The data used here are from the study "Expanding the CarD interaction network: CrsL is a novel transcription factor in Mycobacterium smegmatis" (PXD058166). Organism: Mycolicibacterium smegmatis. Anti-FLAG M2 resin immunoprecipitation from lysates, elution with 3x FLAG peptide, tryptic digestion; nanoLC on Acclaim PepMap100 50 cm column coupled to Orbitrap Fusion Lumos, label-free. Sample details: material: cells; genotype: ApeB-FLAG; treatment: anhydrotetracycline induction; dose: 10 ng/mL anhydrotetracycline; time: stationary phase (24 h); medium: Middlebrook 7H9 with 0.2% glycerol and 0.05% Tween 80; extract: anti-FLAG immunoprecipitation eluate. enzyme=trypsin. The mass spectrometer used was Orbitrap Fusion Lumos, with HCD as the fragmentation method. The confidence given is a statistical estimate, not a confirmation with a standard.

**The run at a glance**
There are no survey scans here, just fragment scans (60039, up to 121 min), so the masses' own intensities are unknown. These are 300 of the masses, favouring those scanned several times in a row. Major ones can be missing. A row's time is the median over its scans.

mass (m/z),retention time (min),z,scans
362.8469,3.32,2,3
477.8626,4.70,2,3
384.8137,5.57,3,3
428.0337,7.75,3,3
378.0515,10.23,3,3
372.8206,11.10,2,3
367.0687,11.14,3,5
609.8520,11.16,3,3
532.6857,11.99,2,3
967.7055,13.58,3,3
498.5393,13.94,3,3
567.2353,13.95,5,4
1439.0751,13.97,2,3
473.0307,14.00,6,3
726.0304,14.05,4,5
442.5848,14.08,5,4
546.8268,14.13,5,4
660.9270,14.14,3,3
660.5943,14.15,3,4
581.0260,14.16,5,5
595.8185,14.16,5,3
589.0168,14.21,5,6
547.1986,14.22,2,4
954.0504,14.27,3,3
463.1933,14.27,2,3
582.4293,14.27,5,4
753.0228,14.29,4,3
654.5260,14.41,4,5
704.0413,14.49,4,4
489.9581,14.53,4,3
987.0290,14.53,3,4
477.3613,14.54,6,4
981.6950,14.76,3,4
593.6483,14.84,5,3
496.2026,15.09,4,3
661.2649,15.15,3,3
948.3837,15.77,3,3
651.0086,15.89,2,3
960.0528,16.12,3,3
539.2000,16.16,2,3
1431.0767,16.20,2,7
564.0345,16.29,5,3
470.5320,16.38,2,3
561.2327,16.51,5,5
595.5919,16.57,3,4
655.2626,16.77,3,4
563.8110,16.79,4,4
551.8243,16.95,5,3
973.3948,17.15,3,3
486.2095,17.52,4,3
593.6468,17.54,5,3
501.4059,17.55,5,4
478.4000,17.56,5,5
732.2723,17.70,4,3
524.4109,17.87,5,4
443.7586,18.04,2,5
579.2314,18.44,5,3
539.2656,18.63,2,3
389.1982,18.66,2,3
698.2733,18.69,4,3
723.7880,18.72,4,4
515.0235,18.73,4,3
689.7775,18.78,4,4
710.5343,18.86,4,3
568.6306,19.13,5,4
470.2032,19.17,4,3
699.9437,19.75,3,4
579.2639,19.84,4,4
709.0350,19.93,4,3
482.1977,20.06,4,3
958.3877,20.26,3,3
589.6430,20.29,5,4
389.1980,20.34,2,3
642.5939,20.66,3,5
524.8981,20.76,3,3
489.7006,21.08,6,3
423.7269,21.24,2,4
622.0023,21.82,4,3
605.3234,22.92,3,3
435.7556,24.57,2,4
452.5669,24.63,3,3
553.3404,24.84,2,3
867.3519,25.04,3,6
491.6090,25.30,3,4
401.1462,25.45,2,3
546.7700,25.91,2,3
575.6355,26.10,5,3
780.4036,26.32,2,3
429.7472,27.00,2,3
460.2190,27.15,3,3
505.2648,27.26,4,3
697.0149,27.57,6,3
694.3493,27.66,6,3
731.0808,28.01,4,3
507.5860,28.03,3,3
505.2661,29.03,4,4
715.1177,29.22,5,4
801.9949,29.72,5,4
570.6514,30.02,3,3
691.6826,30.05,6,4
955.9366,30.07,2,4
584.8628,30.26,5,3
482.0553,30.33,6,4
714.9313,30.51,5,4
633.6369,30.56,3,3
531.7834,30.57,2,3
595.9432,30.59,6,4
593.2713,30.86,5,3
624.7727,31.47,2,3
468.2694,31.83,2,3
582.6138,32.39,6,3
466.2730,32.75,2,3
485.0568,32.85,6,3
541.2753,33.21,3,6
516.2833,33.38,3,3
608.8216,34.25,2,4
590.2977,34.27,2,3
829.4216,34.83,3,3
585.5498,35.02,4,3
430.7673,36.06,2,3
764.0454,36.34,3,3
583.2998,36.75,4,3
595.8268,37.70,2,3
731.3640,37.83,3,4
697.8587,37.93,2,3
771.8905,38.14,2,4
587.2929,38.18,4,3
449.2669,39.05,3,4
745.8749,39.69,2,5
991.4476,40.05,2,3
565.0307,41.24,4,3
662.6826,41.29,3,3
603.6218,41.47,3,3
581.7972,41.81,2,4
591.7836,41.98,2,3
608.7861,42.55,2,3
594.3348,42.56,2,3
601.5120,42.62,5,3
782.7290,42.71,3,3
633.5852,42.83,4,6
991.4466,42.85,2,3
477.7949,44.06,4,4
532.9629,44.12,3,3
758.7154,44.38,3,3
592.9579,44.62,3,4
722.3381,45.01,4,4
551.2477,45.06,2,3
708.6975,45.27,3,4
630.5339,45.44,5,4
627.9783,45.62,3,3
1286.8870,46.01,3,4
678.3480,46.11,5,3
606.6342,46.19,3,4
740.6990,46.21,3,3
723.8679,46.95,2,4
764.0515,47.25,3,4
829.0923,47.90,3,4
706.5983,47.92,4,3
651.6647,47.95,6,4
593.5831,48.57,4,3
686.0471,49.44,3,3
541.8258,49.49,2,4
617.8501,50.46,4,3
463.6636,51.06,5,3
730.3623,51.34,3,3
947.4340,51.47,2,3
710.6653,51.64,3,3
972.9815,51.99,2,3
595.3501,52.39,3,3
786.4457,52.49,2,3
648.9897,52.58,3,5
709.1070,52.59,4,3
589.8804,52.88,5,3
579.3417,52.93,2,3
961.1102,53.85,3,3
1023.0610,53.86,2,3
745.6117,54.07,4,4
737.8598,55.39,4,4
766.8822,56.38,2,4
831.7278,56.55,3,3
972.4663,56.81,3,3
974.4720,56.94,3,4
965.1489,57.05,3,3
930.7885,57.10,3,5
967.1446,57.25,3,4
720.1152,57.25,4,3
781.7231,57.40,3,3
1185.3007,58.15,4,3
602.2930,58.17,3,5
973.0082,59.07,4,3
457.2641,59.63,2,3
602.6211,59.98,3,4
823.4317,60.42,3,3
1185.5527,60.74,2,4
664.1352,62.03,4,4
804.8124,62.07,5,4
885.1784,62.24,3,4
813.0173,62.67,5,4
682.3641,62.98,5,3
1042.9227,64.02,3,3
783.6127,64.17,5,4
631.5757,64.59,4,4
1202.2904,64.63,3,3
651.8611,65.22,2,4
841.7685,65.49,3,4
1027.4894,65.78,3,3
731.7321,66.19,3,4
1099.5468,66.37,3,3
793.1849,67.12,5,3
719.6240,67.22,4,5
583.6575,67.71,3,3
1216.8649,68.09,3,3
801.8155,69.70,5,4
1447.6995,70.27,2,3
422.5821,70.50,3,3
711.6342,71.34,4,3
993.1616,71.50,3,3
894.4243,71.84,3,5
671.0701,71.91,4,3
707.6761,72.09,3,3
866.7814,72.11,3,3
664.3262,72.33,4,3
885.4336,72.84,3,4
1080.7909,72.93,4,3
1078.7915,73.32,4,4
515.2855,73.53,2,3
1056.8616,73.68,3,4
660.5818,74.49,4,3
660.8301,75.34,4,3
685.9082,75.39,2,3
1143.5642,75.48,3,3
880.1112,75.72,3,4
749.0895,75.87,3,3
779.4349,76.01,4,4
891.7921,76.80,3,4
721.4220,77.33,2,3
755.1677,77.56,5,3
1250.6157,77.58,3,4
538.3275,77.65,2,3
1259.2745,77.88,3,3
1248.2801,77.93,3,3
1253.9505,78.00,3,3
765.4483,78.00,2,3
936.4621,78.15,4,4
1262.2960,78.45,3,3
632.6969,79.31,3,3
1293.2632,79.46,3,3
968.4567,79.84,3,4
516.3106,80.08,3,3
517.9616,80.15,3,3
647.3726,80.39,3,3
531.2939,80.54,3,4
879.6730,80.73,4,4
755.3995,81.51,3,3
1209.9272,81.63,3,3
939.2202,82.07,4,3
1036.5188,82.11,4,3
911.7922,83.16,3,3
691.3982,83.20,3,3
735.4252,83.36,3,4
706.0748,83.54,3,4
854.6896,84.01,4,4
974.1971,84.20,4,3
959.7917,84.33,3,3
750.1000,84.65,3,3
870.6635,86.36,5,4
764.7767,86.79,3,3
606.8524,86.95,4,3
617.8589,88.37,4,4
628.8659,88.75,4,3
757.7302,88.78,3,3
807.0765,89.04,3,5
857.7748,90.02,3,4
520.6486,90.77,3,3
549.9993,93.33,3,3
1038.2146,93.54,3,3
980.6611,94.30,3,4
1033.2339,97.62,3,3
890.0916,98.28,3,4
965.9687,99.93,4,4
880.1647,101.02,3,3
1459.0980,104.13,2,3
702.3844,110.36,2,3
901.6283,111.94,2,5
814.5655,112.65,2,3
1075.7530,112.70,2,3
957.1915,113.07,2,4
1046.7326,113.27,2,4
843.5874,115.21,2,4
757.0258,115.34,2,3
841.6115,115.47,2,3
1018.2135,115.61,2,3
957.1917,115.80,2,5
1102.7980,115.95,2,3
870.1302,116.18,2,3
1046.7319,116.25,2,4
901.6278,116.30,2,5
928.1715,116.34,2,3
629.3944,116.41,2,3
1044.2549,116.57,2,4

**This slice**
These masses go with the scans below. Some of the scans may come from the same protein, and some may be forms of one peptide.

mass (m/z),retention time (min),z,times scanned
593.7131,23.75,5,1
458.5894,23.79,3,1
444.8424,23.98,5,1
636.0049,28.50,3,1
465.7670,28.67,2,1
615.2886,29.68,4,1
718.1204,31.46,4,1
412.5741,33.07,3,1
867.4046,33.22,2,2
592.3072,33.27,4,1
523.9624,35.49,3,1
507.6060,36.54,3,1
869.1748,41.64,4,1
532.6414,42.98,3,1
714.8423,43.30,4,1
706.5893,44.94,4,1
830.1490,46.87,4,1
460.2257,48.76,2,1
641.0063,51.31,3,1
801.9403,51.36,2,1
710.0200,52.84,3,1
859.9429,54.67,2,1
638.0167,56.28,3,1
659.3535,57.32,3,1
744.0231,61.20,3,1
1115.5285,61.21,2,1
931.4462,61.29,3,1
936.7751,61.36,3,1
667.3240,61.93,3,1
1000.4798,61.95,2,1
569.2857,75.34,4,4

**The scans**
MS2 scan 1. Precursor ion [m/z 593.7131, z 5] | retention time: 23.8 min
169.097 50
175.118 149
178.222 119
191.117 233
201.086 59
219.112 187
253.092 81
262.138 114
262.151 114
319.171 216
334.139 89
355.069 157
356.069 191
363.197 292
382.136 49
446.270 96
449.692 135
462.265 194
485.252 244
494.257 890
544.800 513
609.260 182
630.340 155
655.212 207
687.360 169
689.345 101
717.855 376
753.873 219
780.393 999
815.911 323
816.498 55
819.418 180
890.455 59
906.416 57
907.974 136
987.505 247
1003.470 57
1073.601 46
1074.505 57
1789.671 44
Fragment matches: 544.800 [y9++]; 717.855 [y13++]; 987.505 [b21++]; 609.260 [b6]; 175.118 [y1]; 907.974 [y17++]; 689.345 [y12++]; 253.092 [b2]; 382.136 [b3]
Best hit: DHEVAGVGVTGKPVIAGSSDPAFRGKEQR
Confidence: 0.90
Source protein: OsmC-like protein (MSMEG_0552, A0QPX5)

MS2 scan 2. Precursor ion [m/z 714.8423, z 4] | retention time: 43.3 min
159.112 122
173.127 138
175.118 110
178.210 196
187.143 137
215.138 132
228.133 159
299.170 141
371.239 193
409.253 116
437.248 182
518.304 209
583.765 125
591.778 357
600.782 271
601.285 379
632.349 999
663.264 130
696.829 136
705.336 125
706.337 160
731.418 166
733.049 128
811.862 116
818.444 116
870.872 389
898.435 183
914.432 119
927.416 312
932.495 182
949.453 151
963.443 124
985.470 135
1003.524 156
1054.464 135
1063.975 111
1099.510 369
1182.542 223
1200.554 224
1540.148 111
Fragment matches: 632.349 [y5]; 870.872 [b15++]; 927.416 [b16++]; 518.304 [y4]; 371.239 [y3]; 932.495 [y8]; 731.418 [y6]; 1003.524 [y9]; 299.170 [internal IAN]; 1054.464 [b19-H2O++]; 818.444 [y7]; 175.118 [y1]
Best hit: EDAAALHEKAHEMC(cam)FIANSVNFPVR
Confidence: 0.90
Source protein: OsmC-like protein (MSMEG_0552, A0QPX5)

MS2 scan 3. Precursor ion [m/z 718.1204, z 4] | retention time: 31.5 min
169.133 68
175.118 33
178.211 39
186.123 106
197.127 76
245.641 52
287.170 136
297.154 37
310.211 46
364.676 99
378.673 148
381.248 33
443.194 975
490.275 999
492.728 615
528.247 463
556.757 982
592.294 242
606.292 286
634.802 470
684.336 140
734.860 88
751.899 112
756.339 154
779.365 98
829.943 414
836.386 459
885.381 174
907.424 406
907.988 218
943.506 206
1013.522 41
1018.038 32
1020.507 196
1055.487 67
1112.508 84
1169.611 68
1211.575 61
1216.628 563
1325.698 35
Fragment matches: 490.275 [y4]; 556.757 [b10++]; 443.194 [b7++]; 492.728 [b8++]; 1216.628 [y12]; 634.802 [b12++]; 528.247 [b9++]; 836.386 [y8]; 829.943 [y17++]; 907.424 [y9]; 606.292 [b11++]; 907.988 [y19++]; 943.506 [y20++]; 1020.507 [y10]; 885.381 [b7]; 756.339 [b6]; 378.673 [b6++]; 684.336 [b13++]; 287.170 [internal TGK]; 751.899 [y15++]; 186.123 [internal GK]; 779.365 [y7]; 734.860 [b14++]; 1112.508 [b10]; 197.127 [internal PV]; 169.133 [internal PV-CO]; 1055.487 [b9]; 1211.575 [b11]; 245.641 [y4++]; 310.211 [internal PVI]; 175.118 [y1]; 381.248 [internal PVIA]
Best hit: AFERDHEVAGVGVTGKPVIAGSSDPAFR
Confidence: 0.99
Source protein: OsmC-like protein (MSMEG_0552, A0QPX5)

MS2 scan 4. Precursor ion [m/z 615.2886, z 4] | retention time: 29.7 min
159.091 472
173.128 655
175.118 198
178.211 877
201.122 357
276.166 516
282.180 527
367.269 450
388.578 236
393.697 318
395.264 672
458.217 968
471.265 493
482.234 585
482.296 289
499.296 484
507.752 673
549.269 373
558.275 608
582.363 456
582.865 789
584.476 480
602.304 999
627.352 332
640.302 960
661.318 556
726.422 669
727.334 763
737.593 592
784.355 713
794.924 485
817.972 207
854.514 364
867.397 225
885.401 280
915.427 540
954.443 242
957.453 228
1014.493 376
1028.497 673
Fragment matches: 458.217 [b7++]; 640.302 [y6]; 727.334 [y7]; 784.355 [y8]; 507.752 [b8++]; 558.275 [b4]; 482.234 [y4]; 915.427 [b7]; 159.091 [imm(W)]; 1014.493 [b8]; 549.269 [b9-H2O++]; 393.697 [b6++]; 885.401 [y9]; 867.397 [y9-H2O]; 175.118 [y1]
Best hit: THRYEVEVTWTGNTGSGTSGYR
Confidence: 0.90
Source protein: OsmC-like protein (MSMEG_0552, A0QPX5)

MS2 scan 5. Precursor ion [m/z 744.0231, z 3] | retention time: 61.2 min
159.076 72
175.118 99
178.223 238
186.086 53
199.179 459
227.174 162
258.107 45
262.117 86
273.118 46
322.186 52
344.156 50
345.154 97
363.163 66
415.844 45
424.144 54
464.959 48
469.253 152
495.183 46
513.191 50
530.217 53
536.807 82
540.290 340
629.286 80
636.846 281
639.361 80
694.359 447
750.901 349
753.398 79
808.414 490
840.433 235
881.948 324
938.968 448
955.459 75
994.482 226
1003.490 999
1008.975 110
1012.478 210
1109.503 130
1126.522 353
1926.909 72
Fragment matches: 1126.522 [y10]; 540.290 [y4]; 840.433 [y7]; 1012.478 [y9]; 469.253 [y3]; 1109.503 [y10-NH3]; 175.118 [y1]; 345.154 [internal FNT-H2O]; 639.361 [y5]; 629.286 [b7]; 753.398 [y6]; 955.459 [y8]; 159.076 [b2]; 363.163 [internal FNT]; 530.217 [b6]; 322.186 [y2]; 344.156 [b4]; 513.191 [b6-NH3]; 273.118 [b3]; 258.107 [internal ADA]
Best hit: SANADAVFNTLNGDSNVAFFR
Confidence: 0.99
Source protein: Extracellular ligand-binding receptor (MSMEI_2907, I7G843)

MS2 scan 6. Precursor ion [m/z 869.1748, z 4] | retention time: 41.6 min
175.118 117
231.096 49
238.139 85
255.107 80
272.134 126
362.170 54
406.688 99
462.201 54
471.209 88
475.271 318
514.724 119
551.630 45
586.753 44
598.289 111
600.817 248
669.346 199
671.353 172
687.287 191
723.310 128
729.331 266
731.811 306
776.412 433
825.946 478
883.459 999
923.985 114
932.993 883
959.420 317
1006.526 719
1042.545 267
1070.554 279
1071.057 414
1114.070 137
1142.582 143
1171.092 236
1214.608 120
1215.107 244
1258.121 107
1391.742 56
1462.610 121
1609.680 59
Fragment matches: 883.459 [y16++]; 932.993 [y17++]; 1006.526 [y18++]; 825.946 [y15++]; 776.412 [y14++]; 1071.057 [y20++ 13C]; 475.271 [y4]; 959.420 [b9]; 731.811 [b16++]; 1070.554 [y20++]; 729.331 [b7]; 600.817 [y11++]; 1215.107 [y24++ 13C]; 1171.092 [y23++]; 669.346 [y12++]; 687.287 [b15-H2O++]; 671.353 [y18+++]; 1142.582 [y22++]; 1114.070 [y21++]; 272.134 [b2]; 1462.610 [b16]; 1214.608 [y24++]; 514.724 [b10-H2O++]; 175.118 [y1]; 923.985 [y17-H2O++]; 598.289 [b6]; 1258.121 [y25++]; 406.688 [b8-H2O++]; 471.209 [b9-H2O++]; 238.139 [y4++]; 255.107 [b2-NH3]; 1609.680 [b17]; 362.170 [internal FVD]; 231.096 [internal TE]; 586.753 [b12-H2O++]
Best hit: DRPAGTMTESSGGSGAFVDVTLHPEVTLADGSRR
Confidence: 0.99
Source protein: OsmC-like protein (MSMEG_0552, A0QPX5)

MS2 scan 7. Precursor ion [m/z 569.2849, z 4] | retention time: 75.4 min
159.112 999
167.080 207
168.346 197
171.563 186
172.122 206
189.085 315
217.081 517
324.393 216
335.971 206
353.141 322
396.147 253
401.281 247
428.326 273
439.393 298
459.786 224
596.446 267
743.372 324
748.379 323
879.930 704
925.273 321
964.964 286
Fragment matches: nothing assigned
Best hit: no confident match

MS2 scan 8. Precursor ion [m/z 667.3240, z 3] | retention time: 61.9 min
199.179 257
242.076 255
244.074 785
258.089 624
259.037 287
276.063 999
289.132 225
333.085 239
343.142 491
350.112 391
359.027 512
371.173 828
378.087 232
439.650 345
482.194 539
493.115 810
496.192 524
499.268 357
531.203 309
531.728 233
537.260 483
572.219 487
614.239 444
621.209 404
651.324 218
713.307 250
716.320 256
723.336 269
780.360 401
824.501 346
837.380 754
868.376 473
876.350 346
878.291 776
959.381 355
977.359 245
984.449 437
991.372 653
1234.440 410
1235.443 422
Fragment matches: 837.380 [y8]; 537.260 [y5]; 984.449 [y9]; 780.360 [y7]; 723.336 [y6]; 199.179 [a2]
Best hit: LISSDC(cam)VAAVFGGWTSSSR
Confidence: 0.90
Source protein: Extracellular ligand-binding receptor (MSMEI_2907, I7G843)
Apparently also in the isolation window: DC(cam)GC(cam)KPC(cam)IC(cam)TVPEVSSVFIFPPKPKDVLTITLTPK (6+, m/z 668.18): 276.063 [b2]; 333.085 [b3]; 493.115 [b4]; 621.209 [b5]; 878.291 [b7]; 991.372 [b8]

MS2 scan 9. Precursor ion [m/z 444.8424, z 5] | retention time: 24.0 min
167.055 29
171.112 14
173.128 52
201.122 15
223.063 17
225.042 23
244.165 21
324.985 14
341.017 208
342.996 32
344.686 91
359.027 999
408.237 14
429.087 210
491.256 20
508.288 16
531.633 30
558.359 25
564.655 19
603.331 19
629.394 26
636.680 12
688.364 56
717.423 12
Fragment matches: 558.359 [y4]; 244.165 [y3++]; 171.112 [b2]
Best hit: AVAGPADDISVGPGLSSAPARRR
Confidence: 0.60
Source protein: ABC transporter, permease protein (MSMEG_6669, A0R6T9), if the peptide is right

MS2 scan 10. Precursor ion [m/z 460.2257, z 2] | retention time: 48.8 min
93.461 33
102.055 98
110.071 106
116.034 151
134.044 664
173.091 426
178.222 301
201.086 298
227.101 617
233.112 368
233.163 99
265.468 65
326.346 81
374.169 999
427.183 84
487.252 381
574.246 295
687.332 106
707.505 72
Fragment matches: 374.169 [internal PEF]; 134.044 [y1]; 227.101 [internal EP]; 173.091 [a2]; 487.252 [internal PEFI]; 233.112 [y2]; 201.086 [b2]; 574.246 [b5]; 116.034 [y1-H2O]; 687.332 [b6]; 102.055 [imm(E)]; 427.183 [b4]
Best hit: AEPEFIVD
Confidence: 0.99
Source protein: OsmC-like protein (MSMEG_0552, A0QPX5)

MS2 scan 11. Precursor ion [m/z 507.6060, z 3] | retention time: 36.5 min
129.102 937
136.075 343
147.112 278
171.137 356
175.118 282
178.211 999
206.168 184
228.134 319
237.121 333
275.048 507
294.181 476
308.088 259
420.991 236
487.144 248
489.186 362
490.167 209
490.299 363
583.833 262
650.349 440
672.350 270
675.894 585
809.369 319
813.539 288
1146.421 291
Fragment matches: nothing assigned
Best hit: no reliable match

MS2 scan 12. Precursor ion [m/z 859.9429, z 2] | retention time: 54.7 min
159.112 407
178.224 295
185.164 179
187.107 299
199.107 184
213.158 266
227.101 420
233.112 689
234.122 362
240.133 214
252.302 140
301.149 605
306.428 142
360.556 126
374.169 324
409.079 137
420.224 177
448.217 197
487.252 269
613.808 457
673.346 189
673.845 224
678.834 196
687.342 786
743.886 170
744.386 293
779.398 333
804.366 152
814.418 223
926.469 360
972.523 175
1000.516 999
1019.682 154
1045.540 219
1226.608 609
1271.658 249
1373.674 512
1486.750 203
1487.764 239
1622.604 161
Compared with scan 10, this peptide measures about 799.43 Da heavier. Shared peaks include scan 10's y2. Shifted by that mass: scan 10's b2 to 1000.516 (b9 here), b4 to 1226.608 (b11 here), b5 to 1373.674 (b12 here), b6 to 1486.750 (b13 here).
Fragment matches: 1000.516 [b9]; 687.342 [b12++]; 233.112 [y2]; 1226.608 [b11]; 301.149 [b3]; 1373.674 [b12]; 613.808 [b11++]; 227.101 [internal EP]; 159.112 [a2]; 374.169 [internal PEF]; 187.107 [b2]; 744.386 [b13++ 13C]; 487.252 [internal PEFI]; 213.158 [internal IV]; 1271.658 [y11]; 1487.764 [b13 13C]; 1486.750 [b13]; 448.217 [b4]; 678.834 [b12-NH3++]; 199.107 [internal EP-CO]; 185.164 [internal IV-CO]; 420.224 [a4]; 972.523 [a9]; 743.886 [b13++]
Best hit: SVNFPVRAEPEFIVD
Confidence: 0.99
Source protein: OsmC-like protein (MSMEG_0552, A0QPX5)

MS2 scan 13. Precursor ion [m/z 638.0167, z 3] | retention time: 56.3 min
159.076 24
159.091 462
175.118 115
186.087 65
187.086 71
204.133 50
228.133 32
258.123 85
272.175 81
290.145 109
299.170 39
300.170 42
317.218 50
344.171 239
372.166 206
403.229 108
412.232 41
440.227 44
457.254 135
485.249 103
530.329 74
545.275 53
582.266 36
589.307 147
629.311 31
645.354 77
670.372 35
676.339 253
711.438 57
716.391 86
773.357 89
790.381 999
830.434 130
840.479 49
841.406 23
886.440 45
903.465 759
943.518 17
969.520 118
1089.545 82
Fragment matches: 830.434 [y9]; 969.520 [b9]; 716.391 [y8]; 645.354 [y7]; 530.329 [y6]; 711.438 [b7]; 204.133 [y2]; 317.218 [y3]; 840.479 [b8]; 412.232 [b8-NH3++]; 159.076 [a2]; 943.518 [y10]
Best hit: DAIKLAVEEINADGGVLGK
Confidence: 0.90
Source protein: Extracellular ligand-binding receptor (MSMEI_2907, I7G843)

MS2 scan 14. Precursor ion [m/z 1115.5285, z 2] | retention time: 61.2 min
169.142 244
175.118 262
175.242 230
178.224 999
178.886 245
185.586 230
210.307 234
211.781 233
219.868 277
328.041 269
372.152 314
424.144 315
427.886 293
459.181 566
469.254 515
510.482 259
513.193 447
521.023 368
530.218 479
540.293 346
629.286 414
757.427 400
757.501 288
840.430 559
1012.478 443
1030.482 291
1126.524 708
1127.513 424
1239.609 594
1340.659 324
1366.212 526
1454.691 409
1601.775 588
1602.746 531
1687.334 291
The same neutral mass as scan 5, at another charge and at about the same time. The peaks in common include scan 5's b6, b7, y1, y3, y4, y7, y9 and y10.
Fragment matches: 1126.524 [y10]; 1239.609 [y11]; 1601.775 [y14]; 459.181 [b5]; 840.430 [y7]; 469.254 [y3]; 530.218 [b6]; 513.193 [b6-NH3]; 1012.478 [y9]; 629.286 [b7]; 1454.691 [y13]; 540.293 [y4]; 1340.659 [y12]; 372.152 [internal ANAD]; 175.118 [y1]
Best hit: SANADAVFNTLNGDSNVAFFR
Confidence: 0.99
Source protein: Extracellular ligand-binding receptor (MSMEI_2907, I7G843)

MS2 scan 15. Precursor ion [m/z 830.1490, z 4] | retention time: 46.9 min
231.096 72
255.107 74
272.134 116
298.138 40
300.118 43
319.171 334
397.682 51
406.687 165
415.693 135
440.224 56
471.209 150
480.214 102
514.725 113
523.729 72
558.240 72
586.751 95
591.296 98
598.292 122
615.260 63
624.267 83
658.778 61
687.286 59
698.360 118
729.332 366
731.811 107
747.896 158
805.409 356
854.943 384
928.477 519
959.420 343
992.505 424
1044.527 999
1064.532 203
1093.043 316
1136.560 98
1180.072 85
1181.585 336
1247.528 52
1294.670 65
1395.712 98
Relative to scan 6, this peptide measures about 156.10 Da lighter. Shared peaks include scan 6's b2, b6, b7, b9 and b16++. Shifted by that mass, divided by the ion's charge: scan 6's y4 to 319.171 (y3 here), y12++ to 591.296 (y11++ here), y14++ to 698.360 (y13++ here), y15++ to 747.896 (y14++ here), y16++ to 805.409 (y15++ here).
Fragment matches: 1044.527 [y10]; 928.477 [y17++]; 992.505 [y19++]; 854.943 [y16++]; 729.332 [b7]; 805.409 [y15++]; 959.420 [b9]; 1181.585 [y11]; 319.171 [y3]; 1093.043 [y22++]; 1064.532 [y21++]; 406.687 [b8-H2O++]; 747.896 [y14++]; 471.209 [b9-H2O++]; 415.693 [b8++]; 598.292 [b6]; 698.360 [y13++]; 272.134 [b2]; 514.725 [b10-H2O++]; 731.811 [b16++]; 480.214 [b9++]; 1395.712 [y13]; 1136.560 [y23++]; 591.296 [y11++]; 586.751 [b12-H2O++]; 1180.072 [y24++]; 624.267 [b13++]; 255.107 [b2-NH3]; 231.096 [internal TE]; 523.729 [b10++]; 558.240 [b11-H2O++]; 1294.670 [y12]; 615.260 [b13-H2O++]; 658.778 [b14-H2O++]; 687.286 [b15-H2O++]; 440.224 [b4]; 1247.528 [b13]
Best hit: DRPAGTMTESSGGSGAFVDVTLHPEVTLADGSR
Confidence: 0.99
Source protein: OsmC-like protein (MSMEG_0552, A0QPX5)

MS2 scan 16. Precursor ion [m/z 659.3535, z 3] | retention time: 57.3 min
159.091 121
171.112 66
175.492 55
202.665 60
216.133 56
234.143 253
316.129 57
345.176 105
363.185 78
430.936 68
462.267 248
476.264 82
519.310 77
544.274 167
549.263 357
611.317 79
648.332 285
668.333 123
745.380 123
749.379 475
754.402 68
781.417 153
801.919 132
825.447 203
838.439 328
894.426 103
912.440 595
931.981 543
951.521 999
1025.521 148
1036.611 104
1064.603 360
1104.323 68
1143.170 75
Fragment matches: 951.521 [b9]; 912.440 [y7]; 931.981 [y16++]; 749.379 [y6]; 1064.603 [b10]; 549.263 [y4]; 838.439 [b8]; 648.332 [y5]; 234.143 [y2]; 781.417 [b7]; 1025.521 [y8]; 159.091 [imm(W)]; 345.176 [y3-H2O]; 1036.611 [a10]; 894.426 [y7-H2O]; 476.264 [b9++]; 363.185 [y3]; 171.112 [b2]; 316.129 [internal WE]; 216.133 [y2-H2O]
Best hit: IGEIRPDGLIYTVWESK
Confidence: 0.99
Source protein: Extracellular ligand-binding receptor (MSMEI_2907, I7G843)

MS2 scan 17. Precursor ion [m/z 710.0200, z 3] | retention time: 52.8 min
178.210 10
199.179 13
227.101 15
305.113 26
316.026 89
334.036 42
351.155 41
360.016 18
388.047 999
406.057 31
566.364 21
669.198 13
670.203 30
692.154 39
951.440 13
Fragment matches: 199.179 [a2]; 951.440 [y18++]
Best hit: LISSDC(cam)VAAVFGGWTSSSRK
Confidence: 0.60
Source protein: Extracellular ligand-binding receptor (MSMEI_2907, I7G843), if the peptide is right

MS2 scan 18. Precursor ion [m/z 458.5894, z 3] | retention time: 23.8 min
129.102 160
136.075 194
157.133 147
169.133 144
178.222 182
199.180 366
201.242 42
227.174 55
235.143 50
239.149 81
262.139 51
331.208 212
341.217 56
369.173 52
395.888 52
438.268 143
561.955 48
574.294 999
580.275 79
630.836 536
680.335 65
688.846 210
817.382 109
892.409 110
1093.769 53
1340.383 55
Fragment matches: 574.294 [y10++]; 630.836 [y11++]; 199.180 [a2]; 331.208 [y3]; 136.075 [imm(Y)]; 892.409 [y8]; 227.174 [b2]
Best hit: IIVRPYGEDGVR
Confidence: 0.90
Source protein: Aromatic amino acid aminotransferase (pat, A0R5X8)

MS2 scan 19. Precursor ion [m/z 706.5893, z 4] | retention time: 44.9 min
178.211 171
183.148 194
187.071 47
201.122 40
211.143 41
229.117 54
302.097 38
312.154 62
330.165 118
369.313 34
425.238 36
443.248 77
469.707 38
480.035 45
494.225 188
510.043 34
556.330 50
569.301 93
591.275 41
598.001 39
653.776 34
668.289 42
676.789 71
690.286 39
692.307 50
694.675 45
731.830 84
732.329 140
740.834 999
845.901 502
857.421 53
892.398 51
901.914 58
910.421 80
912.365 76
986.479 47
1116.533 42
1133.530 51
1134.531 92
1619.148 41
Fragment matches: 740.834 [y13++]; 845.901 [y15++]; 183.148 [internal PI-CO]; 494.225 [y13+++]; 732.329 [y13-H2O++ 13C]; 330.165 [b3]; 569.301 [y5]; 731.830 [y13-H2O++]; 910.421 [y16++]; 443.248 [b4]; 312.154 [b3-H2O]; 901.914 [y16-NH3++]; 229.117 [b2]; 857.421 [b8]; 1133.530 [b10]; 692.307 [y12++]; 556.330 [b5]; 986.479 [b9-H2O]; 187.071 [internal EG]; 591.275 [y10++]; 211.143 [internal PI]; 201.122 [a2]; 302.097 [internal DEG]; 425.238 [b4-H2O]
Best hit: IDTLLDEGFEPIPSDRPDEDSPTHK
Confidence: 0.90
Source protein: Uncharacterized protein (MSMEI_0359, I7F5F2)

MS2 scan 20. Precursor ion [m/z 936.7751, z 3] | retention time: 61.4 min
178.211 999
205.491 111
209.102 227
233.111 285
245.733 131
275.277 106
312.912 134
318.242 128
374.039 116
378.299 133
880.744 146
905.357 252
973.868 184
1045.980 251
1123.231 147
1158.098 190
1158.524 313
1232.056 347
Relative to scan 12, the neutral mass is about 1089.43 Da heavier. Recurring here: that scan's y2. Moved by the same mass, divided by the ion's charge: scan 12's b11++ to 1158.524 (b20++ here), b12++ to 1232.056 (b21++ here).
Fragment matches: 1232.056 [b21++]; 1158.524 [b20++]; 233.111 [y2]; 905.357 [b7]; 209.102 [b2]
Best hit: AHEM(ox)C(cam)FIANSVNFPVRAEPEFIVD
Confidence: 0.60
Source protein: OsmC-like protein (MSMEG_0552, A0QPX5), if the peptide is right

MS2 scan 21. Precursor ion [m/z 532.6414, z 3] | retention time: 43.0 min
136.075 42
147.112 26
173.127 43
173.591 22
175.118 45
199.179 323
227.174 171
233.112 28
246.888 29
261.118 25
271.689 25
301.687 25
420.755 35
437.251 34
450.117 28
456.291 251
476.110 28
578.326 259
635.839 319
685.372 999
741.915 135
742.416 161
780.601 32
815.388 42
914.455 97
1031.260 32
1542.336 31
Fragment matches: 685.372 [y12++]; 199.179 [a2]; 635.839 [y11++]; 578.326 [y10++]; 456.291 [y4]; 227.174 [b2]; 742.416 [y13++ 13C]; 741.915 [y13++]; 175.118 [y1]; 420.755 [y7++]
Best hit: LLVDSVERIDAPIR
Confidence: 0.99
Source protein: FAD-dependent pyridine nucleotide-disulfide oxidoreductase (MSMEI_5293, I7FK86)

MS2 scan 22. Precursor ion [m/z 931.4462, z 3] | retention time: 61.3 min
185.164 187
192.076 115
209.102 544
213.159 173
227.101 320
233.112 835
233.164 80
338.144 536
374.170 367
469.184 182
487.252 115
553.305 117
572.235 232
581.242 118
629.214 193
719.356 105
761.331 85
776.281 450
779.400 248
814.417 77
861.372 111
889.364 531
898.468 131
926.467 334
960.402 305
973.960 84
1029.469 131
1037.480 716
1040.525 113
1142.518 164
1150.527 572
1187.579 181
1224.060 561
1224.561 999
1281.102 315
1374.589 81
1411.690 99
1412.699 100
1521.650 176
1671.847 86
Against scan 12, the neutral mass is about 1073.45 Da heavier. Shared peaks include scan 12's y2. Shifted by that mass, divided by the ion's charge: that scan's b3 to 1374.589 (b12 here), b4 to 1521.650 (b13 here), b11++ to 1150.527 (b20++ here), b12++ to 1224.060 (b21++ here).
Fragment matches: 1224.561 [b21++ 13C]; 233.112 [y2]; 1037.480 [b18++]; 1150.527 [b20++]; 1224.060 [b21++]; 209.102 [b2]; 338.144 [b3]; 889.364 [b7]; 776.281 [b6]; 374.170 [internal PEF]; 227.101 [internal EP]; 960.402 [b8]; 572.235 [b10-H2O++]; 629.214 [b5]; 185.164 [internal IV-CO]; 469.184 [b4]; 1521.650 [b13]; 213.159 [internal IV]; 581.242 [b10++]; 553.305 [internal PVRAE]; 487.252 [internal PEFI]; 861.372 [a7]; 719.356 [y6]; 761.331 [b13++]; 1374.589 [b12]
Best hit: AHEMC(cam)FIANSVNFPVRAEPEFIVD
Confidence: 0.99
Source protein: OsmC-like protein (MSMEG_0552, A0QPX5)

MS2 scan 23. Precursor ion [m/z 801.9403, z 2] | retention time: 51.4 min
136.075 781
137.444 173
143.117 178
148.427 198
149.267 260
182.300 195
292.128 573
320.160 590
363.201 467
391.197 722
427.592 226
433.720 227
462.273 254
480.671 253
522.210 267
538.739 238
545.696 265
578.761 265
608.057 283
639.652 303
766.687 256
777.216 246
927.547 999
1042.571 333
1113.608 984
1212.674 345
Fragment matches: 927.547 [y9]; 1113.608 [y11]; 136.075 [imm(Y)]; 391.197 [b4]; 320.160 [b3]; 292.128 [internal GYA]; 363.201 [a4]; 1212.674 [y12]; 1042.571 [y10]
Best hit: VGYAVADPEIVTALGK
Confidence: 0.90
Source protein: Aromatic amino acid aminotransferase (pat, A0R5X8)

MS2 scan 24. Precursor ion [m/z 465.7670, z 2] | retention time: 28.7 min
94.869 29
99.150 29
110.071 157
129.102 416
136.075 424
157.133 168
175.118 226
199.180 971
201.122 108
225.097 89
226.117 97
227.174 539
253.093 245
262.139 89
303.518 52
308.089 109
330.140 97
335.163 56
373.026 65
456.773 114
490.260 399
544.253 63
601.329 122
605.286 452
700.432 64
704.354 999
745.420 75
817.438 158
Fragment matches: 704.354 [y6]; 199.180 [a2]; 227.174 [b2]; 605.286 [y5]; 490.260 [y4]; 175.118 [y1]; 817.438 [y7]
Best hit: LLVDSVER
Confidence: 0.95
Source protein: FAD-dependent pyridine nucleotide-disulfide oxidoreductase (MSMEI_5293, I7FK86)

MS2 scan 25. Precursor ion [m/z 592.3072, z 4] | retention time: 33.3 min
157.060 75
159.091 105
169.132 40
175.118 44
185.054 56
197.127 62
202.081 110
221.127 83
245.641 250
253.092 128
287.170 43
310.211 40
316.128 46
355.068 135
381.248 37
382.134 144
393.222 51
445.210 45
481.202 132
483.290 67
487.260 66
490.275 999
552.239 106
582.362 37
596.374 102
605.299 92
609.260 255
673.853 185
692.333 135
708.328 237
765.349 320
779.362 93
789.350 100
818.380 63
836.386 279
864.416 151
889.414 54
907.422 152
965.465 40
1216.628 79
Compared with scan 3, the neutral mass is about 503.25 Da lighter. Recurring here: that scan's y1, y4, y4++, y7, y8, y9 and y12. Shifted by that mass: scan 3's b6 to 253.092 (b2 here), b7 to 382.134 (b3 here), b9 to 552.239 (b5 here), b10 to 609.260 (b6 here), b11 to 708.328 (b7 here).
Fragment matches: 490.275 [y4]; 765.349 [b8]; 836.386 [y8]; 609.260 [b6]; 245.641 [y4++]; 708.328 [b7]; 673.853 [b14++]; 907.422 [y9]; 864.416 [b9]; 382.134 [b3]; 692.333 [y6]; 481.202 [b4]; 253.092 [b2]; 552.239 [b5]; 779.362 [y7]; 605.299 [y5]; 1216.628 [y12]; 818.380 [y8-H2O]; 197.127 [internal PV]; 889.414 [y9-H2O]; 393.222 [y3]; 445.210 [y9-H2O++]; 175.118 [y1]; 287.170 [internal TGK]; 310.211 [internal PVI]; 965.465 [b10]; 169.132 [internal PV-CO]; 381.248 [internal PVIA]
Best hit: DHEVAGVGVTGKPVIAGSSDPAFR
Confidence: 0.99
Source protein: OsmC-like protein (MSMEG_0552, A0QPX5)

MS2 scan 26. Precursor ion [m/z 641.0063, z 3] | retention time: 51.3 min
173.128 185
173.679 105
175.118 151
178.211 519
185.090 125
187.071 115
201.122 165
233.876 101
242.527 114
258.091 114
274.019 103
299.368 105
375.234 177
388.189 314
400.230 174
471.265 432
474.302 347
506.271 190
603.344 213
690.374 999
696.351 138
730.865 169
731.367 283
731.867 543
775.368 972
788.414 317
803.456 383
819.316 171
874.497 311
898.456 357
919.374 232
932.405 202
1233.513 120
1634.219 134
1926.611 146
Fragment matches: 690.374 [y6]; 803.456 [y7]; 898.456 [b10-H2O]; 474.302 [y4]; 874.497 [y8]; 603.344 [y5]; 375.234 [y3]; 175.118 [y1]
Best hit: VGSLNSLSGTMAISEVTVR
Confidence: 0.90
Source protein: Extracellular ligand-binding receptor (MSMEI_2907, I7G843)

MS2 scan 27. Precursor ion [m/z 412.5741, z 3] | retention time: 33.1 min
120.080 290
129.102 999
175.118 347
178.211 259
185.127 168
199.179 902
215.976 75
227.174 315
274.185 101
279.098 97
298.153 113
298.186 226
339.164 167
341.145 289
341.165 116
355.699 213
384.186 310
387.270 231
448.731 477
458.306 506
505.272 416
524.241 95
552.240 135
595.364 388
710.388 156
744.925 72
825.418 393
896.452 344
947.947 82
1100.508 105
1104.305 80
Fragment matches: 199.179 [a2]; 458.306 [y4]; 448.731 [y8++]; 505.272 [y9++]; 825.418 [y7]; 595.364 [y5]; 175.118 [y1]; 896.452 [y8]; 227.174 [b2]; 387.270 [y3]; 298.186 [y5++]; 355.699 [y6++]; 185.127 [internal LA]; 710.388 [y6]; 274.185 [y2]
Best hit: ILLADDHALVR
Confidence: 0.99
Source protein: DNA-binding response regulator, LuxR family protein (MSMEG_0856, A0QQS0)

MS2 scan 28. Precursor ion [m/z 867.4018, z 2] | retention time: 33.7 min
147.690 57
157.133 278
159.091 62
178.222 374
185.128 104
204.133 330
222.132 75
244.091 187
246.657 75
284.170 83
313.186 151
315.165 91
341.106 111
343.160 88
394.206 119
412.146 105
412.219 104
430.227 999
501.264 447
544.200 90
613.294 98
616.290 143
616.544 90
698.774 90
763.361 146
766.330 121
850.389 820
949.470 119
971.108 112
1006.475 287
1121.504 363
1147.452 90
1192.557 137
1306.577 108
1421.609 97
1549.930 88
Fragment matches: 430.227 [y4]; 850.389 [y8]; 501.264 [y5]; 1121.504 [y11]; 204.133 [y2]; 1006.475 [y10]; 157.133 [a2]; 244.091 [internal QD]; 313.186 [b3]; 763.361 [y7]; 616.290 [y6]; 1192.557 [y12]; 766.330 [y15-H2O++]; 949.470 [y9]; 1306.577 [y13]; 185.128 [b2]; 412.219 [y4-H2O]; 613.294 [b6]; 1421.609 [y14]; 315.165 [y3-H2O]; 343.160 [internal ADGV]
Best hit: AIQDNADGVSFDAPEGK
Confidence: 0.99
Source protein: Extracellular ligand-binding receptor (MSMEI_2907, I7G843)

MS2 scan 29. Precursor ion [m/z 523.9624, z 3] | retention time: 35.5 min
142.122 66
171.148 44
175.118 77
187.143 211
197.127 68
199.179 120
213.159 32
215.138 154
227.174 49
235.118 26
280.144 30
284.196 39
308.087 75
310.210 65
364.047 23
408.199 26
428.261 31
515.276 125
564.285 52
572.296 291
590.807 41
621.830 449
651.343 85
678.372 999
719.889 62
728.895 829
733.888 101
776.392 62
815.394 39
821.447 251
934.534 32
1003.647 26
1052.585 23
Fragment matches: 678.372 [y11++]; 728.895 [y12++]; 621.830 [y10++]; 572.296 [y9++]; 187.143 [a2]; 215.138 [b2]; 515.276 [y8++]; 175.118 [y1]; 197.127 [b2-H2O]; 310.210 [b3-H2O]; 776.392 [y6]; 719.889 [y12-H2O++]; 213.159 [internal LV]
Best hit: ITLVNPRPEFVER
Confidence: 0.99
Source protein: FAD-dependent pyridine nucleotide-disulfide oxidoreductase (MSMEI_5293, I7FK86)

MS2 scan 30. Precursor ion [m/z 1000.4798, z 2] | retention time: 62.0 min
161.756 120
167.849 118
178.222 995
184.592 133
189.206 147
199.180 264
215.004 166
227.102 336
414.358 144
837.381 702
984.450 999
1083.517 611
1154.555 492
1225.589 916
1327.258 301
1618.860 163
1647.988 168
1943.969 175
Fragment matches: 984.450 [y9]; 1225.589 [y12]; 837.381 [y8]; 1083.517 [y10]; 1154.555 [y11]; 199.180 [a2]
Best hit: LISSDC(cam)VAAVFGGWTSSSR
Confidence: 0.90
Source protein: Extracellular ligand-binding receptor (MSMEI_2907, I7G843)

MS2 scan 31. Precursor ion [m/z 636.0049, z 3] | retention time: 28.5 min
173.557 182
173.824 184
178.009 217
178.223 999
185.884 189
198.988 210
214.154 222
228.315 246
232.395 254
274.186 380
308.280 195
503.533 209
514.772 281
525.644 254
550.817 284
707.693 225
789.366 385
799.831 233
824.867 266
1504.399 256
Fragment matches: nothing assigned
Best hit: unassigned

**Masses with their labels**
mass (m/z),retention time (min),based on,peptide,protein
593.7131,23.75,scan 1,DHEVAGVGVTGKPVIAGSSDPAFRGKEQR,OsmC-like protein (A0QPX5)
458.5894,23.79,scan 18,IIVRPYGEDGVR,pat
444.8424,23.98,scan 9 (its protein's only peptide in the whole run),AVAGPADDISVGPGLSSAPARRR (uncertain),"ABC transporter, permease protein (A0R6T9), if the peptide is right (rests on one peptide)"
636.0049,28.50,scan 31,unlabelled,-
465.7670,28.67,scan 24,LLVDSVER,FAD-dependent pyridine nucleotide-disulfide oxidoreductase (I7FK86)
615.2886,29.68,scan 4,THRYEVEVTWTGNTGSGTSGYR,OsmC-like protein (A0QPX5)
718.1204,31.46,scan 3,AFERDHEVAGVGVTGKPVIAGSSDPAFR,OsmC-like protein (A0QPX5)
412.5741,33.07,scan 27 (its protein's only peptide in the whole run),ILLADDHALVR,"DNA-binding response regulator, LuxR family protein (A0QQS0) (rests on one peptide)"
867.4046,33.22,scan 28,AIQDNADGVSFDAPEGK,Extracellular ligand-binding receptor (I7G843)
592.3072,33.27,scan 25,DHEVAGVGVTGKPVIAGSSDPAFR,OsmC-like protein (A0QPX5)
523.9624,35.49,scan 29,ITLVNPRPEFVER,FAD-dependent pyridine nucleotide-disulfide oxidoreductase (I7FK86)
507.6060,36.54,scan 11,unlabelled,-
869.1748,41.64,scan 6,DRPAGTMTESSGGSGAFVDVTLHPEVTLADGSRR,OsmC-like protein (A0QPX5)
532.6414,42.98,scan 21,LLVDSVERIDAPIR,FAD-dependent pyridine nucleotide-disulfide oxidoreductase (I7FK86)
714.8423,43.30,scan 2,EDAAALHEKAHEMC(cam)FIANSVNFPVR,OsmC-like protein (A0QPX5)
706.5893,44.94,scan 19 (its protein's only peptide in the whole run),IDTLLDEGFEPIPSDRPDEDSPTHK,Uncharacterized protein (I7F5F2) (rests on one peptide)
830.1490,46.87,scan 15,DRPAGTMTESSGGSGAFVDVTLHPEVTLADGSR,OsmC-like protein (A0QPX5)
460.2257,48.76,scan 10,AEPEFIVD,OsmC-like protein (A0QPX5)
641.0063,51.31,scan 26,VGSLNSLSGTMAISEVTVR,Extracellular ligand-binding receptor (I7G843)
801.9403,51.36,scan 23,VGYAVADPEIVTALGK,pat
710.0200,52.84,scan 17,LISSDC(cam)VAAVFGGWTSSSRK (uncertain),"Extracellular ligand-binding receptor (I7G843), if the peptide is right"
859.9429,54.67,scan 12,SVNFPVRAEPEFIVD,OsmC-like protein (A0QPX5)
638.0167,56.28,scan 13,DAIKLAVEEINADGGVLGK,Extracellular ligand-binding receptor (I7G843)
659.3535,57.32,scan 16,IGEIRPDGLIYTVWESK,Extracellular ligand-binding receptor (I7G843)
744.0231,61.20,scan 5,SANADAVFNTLNGDSNVAFFR,Extracellular ligand-binding receptor (I7G843)
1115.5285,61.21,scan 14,SANADAVFNTLNGDSNVAFFR,Extracellular ligand-binding receptor (I7G843)
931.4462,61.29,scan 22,AHEMC(cam)FIANSVNFPVRAEPEFIVD,OsmC-like protein (A0QPX5)
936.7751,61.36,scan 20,AHEM(ox)C(cam)FIANSVNFPVRAEPEFIVD (uncertain),"OsmC-like protein (A0QPX5), if the peptide is right"
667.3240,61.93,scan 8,LISSDC(cam)VAAVFGGWTSSSR,Extracellular ligand-binding receptor (I7G843)
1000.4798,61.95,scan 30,LISSDC(cam)VAAVFGGWTSSSR,Extracellular ligand-binding receptor (I7G843)
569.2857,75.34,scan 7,unlabelled,-

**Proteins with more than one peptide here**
- Scans 1, 2, 3, 4, 6, 10, 12, 15, 22 and 25: 10 peptides of OsmC-like protein (MSMEG_0552, A0QPX5). These scans cover residues 9-63 and 98-164 of its 164 residues. Scan 20 may belong here too.
- Scans 5, 8, 13, 14, 16, 26, 28 and 30: 6 peptides of Extracellular ligand-binding receptor (MSMEI_2907, I7G843). These scans cover residues 55-92, 115-133, 238-258, 354-370 and 386-402 of its 422 residues. Scan 17 may belong here too.
- Scans 18 and 23: 2 peptides of Aromatic amino acid aminotransferase (pat, A0R5X8). These scans cover residues 224-239 and 317-328 of its 361 residues.
- Scans 21, 24 and 29: 3 peptides of FAD-dependent pyridine nucleotide-disulfide oxidoreductase (MSMEI_5293, I7FK86). These scans cover residues 32-44 and 71-84 of its 397 residues.